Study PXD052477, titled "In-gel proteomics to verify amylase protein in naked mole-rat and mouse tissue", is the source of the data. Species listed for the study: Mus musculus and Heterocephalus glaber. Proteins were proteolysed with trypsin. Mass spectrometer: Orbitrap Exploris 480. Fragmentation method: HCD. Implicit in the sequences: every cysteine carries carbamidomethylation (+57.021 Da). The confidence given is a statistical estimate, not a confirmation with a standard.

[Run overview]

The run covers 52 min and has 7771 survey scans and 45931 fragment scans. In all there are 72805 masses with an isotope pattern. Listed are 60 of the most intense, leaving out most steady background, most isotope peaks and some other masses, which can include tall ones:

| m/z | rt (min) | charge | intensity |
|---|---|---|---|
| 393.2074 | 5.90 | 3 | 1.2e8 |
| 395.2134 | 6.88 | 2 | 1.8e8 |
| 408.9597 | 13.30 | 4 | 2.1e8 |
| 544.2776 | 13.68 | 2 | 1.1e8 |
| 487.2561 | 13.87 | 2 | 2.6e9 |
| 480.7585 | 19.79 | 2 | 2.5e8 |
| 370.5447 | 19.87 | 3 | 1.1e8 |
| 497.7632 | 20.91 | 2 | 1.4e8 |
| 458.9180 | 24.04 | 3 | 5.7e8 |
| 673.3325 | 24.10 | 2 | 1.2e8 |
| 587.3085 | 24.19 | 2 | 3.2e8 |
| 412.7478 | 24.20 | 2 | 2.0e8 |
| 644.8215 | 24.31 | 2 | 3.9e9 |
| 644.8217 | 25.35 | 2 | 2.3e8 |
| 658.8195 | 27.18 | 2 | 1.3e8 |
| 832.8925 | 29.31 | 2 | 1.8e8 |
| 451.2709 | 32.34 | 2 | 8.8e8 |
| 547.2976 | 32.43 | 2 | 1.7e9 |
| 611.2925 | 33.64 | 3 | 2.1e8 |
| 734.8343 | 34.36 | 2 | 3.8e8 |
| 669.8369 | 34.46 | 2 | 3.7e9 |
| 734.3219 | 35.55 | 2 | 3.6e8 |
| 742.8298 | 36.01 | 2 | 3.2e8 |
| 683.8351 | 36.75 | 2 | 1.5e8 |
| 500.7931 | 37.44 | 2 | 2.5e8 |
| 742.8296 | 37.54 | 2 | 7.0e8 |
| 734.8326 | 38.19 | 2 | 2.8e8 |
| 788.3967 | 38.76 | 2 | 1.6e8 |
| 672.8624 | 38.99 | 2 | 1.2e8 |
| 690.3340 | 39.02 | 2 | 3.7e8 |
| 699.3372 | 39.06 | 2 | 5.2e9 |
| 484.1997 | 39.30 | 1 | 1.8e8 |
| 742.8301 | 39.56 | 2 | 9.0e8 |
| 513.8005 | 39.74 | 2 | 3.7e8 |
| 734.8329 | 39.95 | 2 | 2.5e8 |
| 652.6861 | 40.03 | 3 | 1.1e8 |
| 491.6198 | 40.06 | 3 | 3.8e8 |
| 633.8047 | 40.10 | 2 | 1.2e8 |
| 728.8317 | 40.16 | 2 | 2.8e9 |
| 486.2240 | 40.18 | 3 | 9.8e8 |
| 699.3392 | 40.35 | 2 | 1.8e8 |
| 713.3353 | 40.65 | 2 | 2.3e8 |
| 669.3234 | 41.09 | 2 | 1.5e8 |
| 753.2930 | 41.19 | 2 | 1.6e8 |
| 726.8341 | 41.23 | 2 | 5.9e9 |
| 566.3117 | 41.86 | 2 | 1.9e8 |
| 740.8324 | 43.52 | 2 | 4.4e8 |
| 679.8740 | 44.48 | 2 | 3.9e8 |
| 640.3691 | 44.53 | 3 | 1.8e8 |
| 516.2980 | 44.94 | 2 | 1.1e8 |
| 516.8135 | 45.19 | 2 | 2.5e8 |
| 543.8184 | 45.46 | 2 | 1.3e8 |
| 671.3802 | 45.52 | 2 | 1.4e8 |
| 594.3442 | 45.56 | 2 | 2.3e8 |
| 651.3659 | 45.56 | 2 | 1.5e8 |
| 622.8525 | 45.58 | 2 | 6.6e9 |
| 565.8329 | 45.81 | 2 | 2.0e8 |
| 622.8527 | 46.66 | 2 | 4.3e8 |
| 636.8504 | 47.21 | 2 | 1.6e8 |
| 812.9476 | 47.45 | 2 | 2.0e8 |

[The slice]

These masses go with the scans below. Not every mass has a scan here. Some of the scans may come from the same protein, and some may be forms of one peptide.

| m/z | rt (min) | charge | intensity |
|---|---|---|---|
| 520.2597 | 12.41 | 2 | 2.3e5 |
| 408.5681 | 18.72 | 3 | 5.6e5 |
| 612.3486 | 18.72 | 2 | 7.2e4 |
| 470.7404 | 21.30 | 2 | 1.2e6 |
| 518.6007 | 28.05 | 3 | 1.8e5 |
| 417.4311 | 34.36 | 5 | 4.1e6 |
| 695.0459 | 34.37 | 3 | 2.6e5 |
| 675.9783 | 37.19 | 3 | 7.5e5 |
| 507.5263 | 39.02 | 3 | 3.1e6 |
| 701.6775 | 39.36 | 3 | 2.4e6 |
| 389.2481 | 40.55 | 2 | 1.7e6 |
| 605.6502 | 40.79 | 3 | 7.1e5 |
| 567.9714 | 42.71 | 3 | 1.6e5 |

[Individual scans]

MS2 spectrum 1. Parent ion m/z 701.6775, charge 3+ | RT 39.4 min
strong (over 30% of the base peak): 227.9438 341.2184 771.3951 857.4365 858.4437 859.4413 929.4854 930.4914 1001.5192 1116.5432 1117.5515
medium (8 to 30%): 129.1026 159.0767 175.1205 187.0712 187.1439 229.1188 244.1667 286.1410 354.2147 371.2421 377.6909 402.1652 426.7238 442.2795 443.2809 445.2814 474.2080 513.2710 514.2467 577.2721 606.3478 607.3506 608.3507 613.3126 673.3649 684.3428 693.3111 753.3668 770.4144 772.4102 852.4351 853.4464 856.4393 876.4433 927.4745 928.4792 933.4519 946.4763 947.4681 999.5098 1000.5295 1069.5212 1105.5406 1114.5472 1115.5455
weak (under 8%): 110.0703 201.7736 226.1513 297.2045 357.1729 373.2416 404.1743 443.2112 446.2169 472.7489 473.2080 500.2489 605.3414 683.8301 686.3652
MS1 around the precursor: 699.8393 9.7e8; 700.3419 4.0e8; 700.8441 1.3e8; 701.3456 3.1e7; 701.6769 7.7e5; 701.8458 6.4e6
Fragment annotation: 244.1667 [y2 +PK], 341.2184 [y3 +P], 673.3649 [y6 +AFN], 859.4413 [y8 +GE], 946.4763 [y9 +S], 514.2467 [b5], 613.3126 [b6 +V], 684.3428 [b7 +A], 500.2489 [b10 2+ +SVE], 129.1026 [y1-H2O], 753.3668 [b8-H2O], 852.4351 [b9-H2O], 426.7238 [b9-H2O 2+], 110.0703 [imm. H]
Assignment: HAFTGVASVESASGEAFNPPK - probable, 90%
From: Alpha-2-HS-glycoprotein (Ahsg, G5BT89, Heterocephalus glaber)

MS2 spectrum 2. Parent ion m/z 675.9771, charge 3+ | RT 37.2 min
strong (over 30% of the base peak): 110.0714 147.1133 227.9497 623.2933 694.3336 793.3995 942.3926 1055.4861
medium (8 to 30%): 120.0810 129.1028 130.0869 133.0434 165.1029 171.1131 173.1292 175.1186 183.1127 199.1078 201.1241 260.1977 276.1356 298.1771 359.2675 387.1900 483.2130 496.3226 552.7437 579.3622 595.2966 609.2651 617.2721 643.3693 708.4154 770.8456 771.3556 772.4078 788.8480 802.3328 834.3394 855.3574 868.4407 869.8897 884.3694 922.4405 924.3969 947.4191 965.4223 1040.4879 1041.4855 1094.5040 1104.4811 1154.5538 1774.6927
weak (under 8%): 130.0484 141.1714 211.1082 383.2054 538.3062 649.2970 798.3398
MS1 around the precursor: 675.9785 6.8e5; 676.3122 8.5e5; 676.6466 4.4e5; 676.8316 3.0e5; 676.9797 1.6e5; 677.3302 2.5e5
Fragment annotation: 147.1133 [y1 +K], 260.1977 [y2 +L], 359.2675 [y3 +V], 496.3226 [y4 +H], 643.3693 [y5 +M(ox)], 772.4078 [y6 +E], 1104.4811 [y9 +GDC], 552.7437 [y9 2+], 617.2721 [y10 2+ +E], 770.8456 [y13 2+ +HAV], 211.1082 [b2 +(pyro)-QV], 623.2933 [b5 +FQH], 694.3336 [b6 +A], 793.3995 [b7 +V], 922.4405 [b8 +E], 1094.5040 [b10 +GD], 834.3394 [b14 2+], 129.1028 [y1-H2O], 130.0869 [y1-NH3], 579.3622 [y5-CH4SO], 868.4407 [y7-CH4SO], 1040.4879 [y9-CH4SO], 183.1127 [a2], 595.2966 [a5], 171.1131 [internal-AV], 276.1356 [internal-FQ], 110.0714 [imm. H], 120.0810 [imm. F], 133.0434 [imm. C(cam)], 1041.4855 [y9-CH4SO isotope]
Assignment: (pyro)-QVFQHAVEGDCEM(ox)HVLK - secure, 99%
From: Alpha-2-HS-glycoprotein (Ahsg, G5BT89, Heterocephalus glaber)

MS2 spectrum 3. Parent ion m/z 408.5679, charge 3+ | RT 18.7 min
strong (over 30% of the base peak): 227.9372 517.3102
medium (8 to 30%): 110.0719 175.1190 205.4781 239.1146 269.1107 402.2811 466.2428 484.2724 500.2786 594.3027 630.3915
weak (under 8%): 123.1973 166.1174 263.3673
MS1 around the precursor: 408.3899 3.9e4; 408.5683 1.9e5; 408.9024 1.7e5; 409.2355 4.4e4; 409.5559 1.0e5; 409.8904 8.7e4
Fragment annotation: 175.1190 [y1 +R], 402.2811 [y3 +KV], 517.3102 [y4 +D], 630.3915 [y5 +I], 239.1146 [b2 +HT], 466.2428 [b4 +LN], 594.3027 [b5 +Q], 500.2786 [y4-NH3], 110.0719 [imm. H]
Assignment: HTLNQIDKVR - secure, 99%
From: Alpha-2-HS-glycoprotein (Ahsg, G5BT89, Heterocephalus glaber)

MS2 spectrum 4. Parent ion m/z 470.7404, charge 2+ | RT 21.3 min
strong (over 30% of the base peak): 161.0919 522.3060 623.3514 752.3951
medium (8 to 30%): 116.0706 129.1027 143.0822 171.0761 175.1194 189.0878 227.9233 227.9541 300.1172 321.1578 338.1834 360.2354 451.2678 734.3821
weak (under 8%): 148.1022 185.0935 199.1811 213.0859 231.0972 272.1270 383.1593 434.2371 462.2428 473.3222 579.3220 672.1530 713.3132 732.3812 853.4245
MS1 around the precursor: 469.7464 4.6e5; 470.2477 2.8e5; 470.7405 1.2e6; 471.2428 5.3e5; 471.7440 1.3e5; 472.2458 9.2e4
Fragment annotation: 175.1194 [y1 +R], 338.1834 [y2 +Y], 451.2678 [y3 +L], 522.3060 [y4 +A], 623.3514 [y5 +T], 752.3951 [y6 +E], 189.0878 [b2 +ST], 321.1578 [y2-NH3], 434.2371 [y3-NH3], 734.3821 [y6-H2O], 171.0761 [b2-H2O], 300.1172 [b3-H2O], 161.0919 [a2], 213.0859 [internal-TE-H2O], 231.0972 [internal-TE]
Assignment: STETALYR - secure, 99%
From: Peptidyl-prolyl cis-trans isomerase FKBP8 (Fkbp8, O35465, Mus musculus)

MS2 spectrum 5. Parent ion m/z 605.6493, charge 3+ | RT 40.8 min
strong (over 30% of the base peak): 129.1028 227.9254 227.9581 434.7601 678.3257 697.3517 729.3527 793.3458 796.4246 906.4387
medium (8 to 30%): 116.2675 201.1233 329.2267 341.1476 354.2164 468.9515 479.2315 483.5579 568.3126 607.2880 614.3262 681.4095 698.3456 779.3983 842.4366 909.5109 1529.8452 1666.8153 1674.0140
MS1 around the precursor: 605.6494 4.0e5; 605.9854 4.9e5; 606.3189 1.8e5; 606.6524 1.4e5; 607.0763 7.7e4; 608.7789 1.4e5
Fragment annotation: 479.2315 [y4], 607.2880 [y5 +Q], 678.3257 [y6 +A], 793.3458 [y7 +D], 906.4387 [y8 +L], 697.3517 [b6], 796.4246 [b7 +V], 909.5109 [b8 +L], 129.1028 [y1-H2O], 614.3262 [y6-CH4SO], 729.3527 [y7-CH4SO], 842.4366 [y8-CH4SO], 779.3983 [b7-NH3], 201.1233 [a2], 341.1476 [internal-PEN]
Assignment: DLKPENVLLDAQM(ox)NAK - probable, 90%
From: 5'-AMP-activated protein kinase catalytic subunit alpha-2 (Prkaa2, Q8BRK8, Mus musculus)

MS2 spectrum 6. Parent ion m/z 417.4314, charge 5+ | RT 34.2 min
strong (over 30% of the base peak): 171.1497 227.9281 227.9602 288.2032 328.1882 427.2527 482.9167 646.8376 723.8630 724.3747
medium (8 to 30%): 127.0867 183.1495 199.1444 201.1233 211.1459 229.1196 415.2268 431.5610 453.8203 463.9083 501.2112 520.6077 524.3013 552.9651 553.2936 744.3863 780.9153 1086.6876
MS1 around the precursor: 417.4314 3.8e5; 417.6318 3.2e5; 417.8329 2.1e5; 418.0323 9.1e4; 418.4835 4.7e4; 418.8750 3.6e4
Fragment annotation: 288.2032 [y2 +LR], 646.8376 [y10 2+], 431.5610 [y10 3+], 463.9083 [y11 3+ +P], 723.8630 [y12 2+ +G], 482.9167 [y12 3+], 520.6077 [y13 3+ +L], 552.9651 [y14 3+ +P], 199.1444 [b2 +VV], 328.1882 [b3 +E], 427.2527 [b4 +V], 524.3013 [b5 +P], 171.1497 [a2], 183.1495 [internal-PL-CO], 201.1233 [internal-VE-CO], 211.1459 [internal-PL], 229.1196 [internal-VE]
Assignment: VVEVPLGPPRHQAHYDLR - probable, 90%
From: Alpha-2-HS-glycoprotein (Ahsg, G5BT89, Heterocephalus glaber)

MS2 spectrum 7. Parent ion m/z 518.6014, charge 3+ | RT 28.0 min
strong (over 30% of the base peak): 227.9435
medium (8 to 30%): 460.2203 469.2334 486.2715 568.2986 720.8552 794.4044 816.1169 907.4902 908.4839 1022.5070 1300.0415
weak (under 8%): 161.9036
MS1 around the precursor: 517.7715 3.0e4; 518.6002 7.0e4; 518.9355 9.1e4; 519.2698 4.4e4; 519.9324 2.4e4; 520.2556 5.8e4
Fragment annotation: 794.4044 [y7], 907.4902 [y8 +L], 1022.5070 [y9 +D], 568.2986 [y10 2+ +I], 720.8552 [y13 2+ +TGM(ox)]
Assignment: ITGM(ox)IDLDTSKSTR - probable, 90%
From: Oxysterol-binding protein (OSBPL2, A0A0P6JFS0, Heterocephalus glaber)

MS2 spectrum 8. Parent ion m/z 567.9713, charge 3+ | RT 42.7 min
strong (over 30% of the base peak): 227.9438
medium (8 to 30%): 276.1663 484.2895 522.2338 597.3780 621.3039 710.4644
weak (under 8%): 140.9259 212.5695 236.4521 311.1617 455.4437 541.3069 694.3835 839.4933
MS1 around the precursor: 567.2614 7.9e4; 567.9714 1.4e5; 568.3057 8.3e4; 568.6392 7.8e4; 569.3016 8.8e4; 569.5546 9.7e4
Fragment annotation: 276.1663 [y2 +TR], 522.2338 [y4 +MD], 621.3039 [y5 +V], 484.2895 [b4], 597.3780 [b5 +I], 710.4644 [b6 +L], 839.4933 [b7 +E], 541.3069 [b9 2+ +NQ]
Assignment: IRVDILENQVMDTR - secure, 99%
From: Glutathione S-transferase (LOC101705794, G5BQX2, Heterocephalus glaber)

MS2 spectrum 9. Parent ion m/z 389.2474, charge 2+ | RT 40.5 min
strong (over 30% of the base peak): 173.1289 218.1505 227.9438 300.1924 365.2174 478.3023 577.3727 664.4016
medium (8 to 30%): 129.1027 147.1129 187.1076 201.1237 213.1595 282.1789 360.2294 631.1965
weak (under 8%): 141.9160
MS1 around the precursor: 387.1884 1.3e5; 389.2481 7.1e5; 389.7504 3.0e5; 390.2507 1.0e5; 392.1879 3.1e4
Fragment annotation: 147.1129 [y1 +K], 218.1505 [y2 +A], 365.2174 [y3 +F], 478.3023 [y4 +L], 577.3727 [y5 +V], 664.4016 [y6 +S], 201.1237 [b2 +LS], 300.1924 [b3 +V], 129.1027 [y1-H2O], 282.1789 [b3-H2O], 173.1289 [a2], 187.1076 [internal-SV], 213.1595 [internal-VL], 360.2294 [internal-VLF]
Assignment: LSVLFAK - secure, 99%
From: Alpha-2-HS-glycoprotein (Ahsg, G5BT89, Heterocephalus glaber)

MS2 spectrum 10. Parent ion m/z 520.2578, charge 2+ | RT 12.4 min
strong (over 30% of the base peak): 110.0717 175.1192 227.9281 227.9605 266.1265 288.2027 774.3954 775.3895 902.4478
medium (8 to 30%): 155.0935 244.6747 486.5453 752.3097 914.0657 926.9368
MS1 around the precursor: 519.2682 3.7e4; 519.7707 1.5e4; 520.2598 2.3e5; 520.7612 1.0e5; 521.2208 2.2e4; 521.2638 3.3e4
Fragment annotation: 175.1192 [y1 +R], 288.2027 [y2 +L], 774.3954 [y6], 902.4478 [y7 +Q], 266.1265 [b2 +HQ], 752.3097 [b6], 110.0717 [imm. H]
Assignment: HQAHYDLR - probable, 85% / something unlisted - outside chance, 15%
From: Alpha-2-HS-glycoprotein (Ahsg, G5BT89, Heterocephalus glaber)

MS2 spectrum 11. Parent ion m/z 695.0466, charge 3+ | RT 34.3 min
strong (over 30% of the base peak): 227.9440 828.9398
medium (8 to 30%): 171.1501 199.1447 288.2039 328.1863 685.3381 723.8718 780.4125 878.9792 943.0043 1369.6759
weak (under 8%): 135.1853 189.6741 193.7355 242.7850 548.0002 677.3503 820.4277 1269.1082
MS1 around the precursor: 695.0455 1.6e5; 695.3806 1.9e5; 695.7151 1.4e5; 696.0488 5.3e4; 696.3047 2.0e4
Same neutral mass as scan 6, at another charge and at about the same time. The peaks in common include that scan's b2, b3, y2 and y12 2+.
Fragment annotation: 288.2039 [y2 +LR], 723.8718 [y12 2+], 780.4125 [y13 2+ +L], 828.9398 [y14 2+ +P], 943.0043 [y16 2+ +EV], 199.1447 [b2 +VV], 328.1863 [b3 +E], 685.3381 [y5-H2O], 820.4277 [y14-NH3 2+], 171.1501 [a2]
Assignment: VVEVPLGPPRHQAHYDLR - probable, 90%
From: Alpha-2-HS-glycoprotein (Ahsg, G5BT89, Heterocephalus glaber)

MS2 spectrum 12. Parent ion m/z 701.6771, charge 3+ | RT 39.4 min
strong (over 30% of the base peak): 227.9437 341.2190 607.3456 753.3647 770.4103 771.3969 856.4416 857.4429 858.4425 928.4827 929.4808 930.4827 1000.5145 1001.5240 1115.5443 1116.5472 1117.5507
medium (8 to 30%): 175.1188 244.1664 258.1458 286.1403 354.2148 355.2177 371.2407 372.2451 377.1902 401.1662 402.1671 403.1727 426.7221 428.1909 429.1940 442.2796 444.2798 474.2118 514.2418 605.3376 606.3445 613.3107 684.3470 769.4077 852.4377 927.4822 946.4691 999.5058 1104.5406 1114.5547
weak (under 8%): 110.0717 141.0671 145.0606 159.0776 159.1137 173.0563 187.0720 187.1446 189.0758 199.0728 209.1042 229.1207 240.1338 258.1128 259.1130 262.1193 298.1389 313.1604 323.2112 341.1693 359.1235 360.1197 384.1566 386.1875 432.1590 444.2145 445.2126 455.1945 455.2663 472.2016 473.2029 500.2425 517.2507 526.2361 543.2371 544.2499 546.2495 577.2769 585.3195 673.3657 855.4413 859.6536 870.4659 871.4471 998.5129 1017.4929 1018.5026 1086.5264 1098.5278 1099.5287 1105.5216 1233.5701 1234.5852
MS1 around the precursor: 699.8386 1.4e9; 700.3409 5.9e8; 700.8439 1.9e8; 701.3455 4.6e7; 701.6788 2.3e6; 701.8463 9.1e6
Same precursor as scan 1 and at about the same time. Recurring here: scan 1's b5, b6, b7, b10 2+, y2, y3, y6 and y9.
Fragment annotation: 244.1664 [y2 +PK], 341.2190 [y3 +P], 455.2663 [y4 +N], 673.3657 [y6 +AF], 946.4691 [y9 +SGE], 1017.4929 [y10 +A], 1104.5406 [y11 +S], 1233.5701 [y12 +E], 209.1042 [b2 +HA], 514.2418 [b5 +FTG], 613.3107 [b6 +V], 684.3470 [b7 +A], 386.1875 [b8 2+ +S], 999.5058 [b10 +VE], 500.2425 [b10 2+], 1086.5264 [b11 +S], 323.2112 [y3-H2O], 544.2499 [y11-NH3 2+], 753.3647 [b8-H2O], 377.1902 [b8-H2O 2+], 852.4377 [b9-H2O], 426.7221 [b9-H2O 2+], 585.3195 [a6], 110.0717 [imm. H], 1018.5026 [y10 isotope]
Assignment: HAFTGVASVESASGEAFNPPK - secure, 99%
From: Alpha-2-HS-glycoprotein (Ahsg, G5BT89, Heterocephalus glaber)

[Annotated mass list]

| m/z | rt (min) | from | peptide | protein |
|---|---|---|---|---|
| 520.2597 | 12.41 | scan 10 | HQAHYDLR | Ahsg |
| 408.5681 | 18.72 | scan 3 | HTLNQIDKVR | Ahsg |
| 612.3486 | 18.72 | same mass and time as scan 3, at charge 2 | HTLNQIDKVR | Ahsg |
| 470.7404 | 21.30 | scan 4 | STETALYR | Fkbp8 |
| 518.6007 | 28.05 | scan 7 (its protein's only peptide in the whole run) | ITGM(ox)IDLDTSKSTR | OSBPL2 (rests on one peptide) |
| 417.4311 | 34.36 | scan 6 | VVEVPLGPPRHQAHYDLR | Ahsg |
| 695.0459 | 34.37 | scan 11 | VVEVPLGPPRHQAHYDLR | Ahsg |
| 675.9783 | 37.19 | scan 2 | (pyro)-QVFQHAVEGDCEM(ox)HVLK | Ahsg |
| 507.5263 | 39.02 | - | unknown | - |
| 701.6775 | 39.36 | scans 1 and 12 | HAFTGVASVESASGEAFNPPK | Ahsg |
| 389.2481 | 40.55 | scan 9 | LSVLFAK | Ahsg |
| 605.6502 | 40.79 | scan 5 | DLKPENVLLDAQM(ox)NAK | Prkaa2 |
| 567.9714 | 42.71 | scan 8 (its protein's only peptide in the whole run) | IRVDILENQVMDTR | Glutathione S-transferase (G5BQX2) (rests on one peptide) |

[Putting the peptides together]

- Scans 1, 2, 3, 6, 9, 10, 11 and 12: 6 peptides of Alpha-2-HS-glycoprotein (Ahsg, G5BT89, Heterocephalus glaber). These scans cover residues 58-67, 104-120, 125-131 and 296-334 of its 360 residues.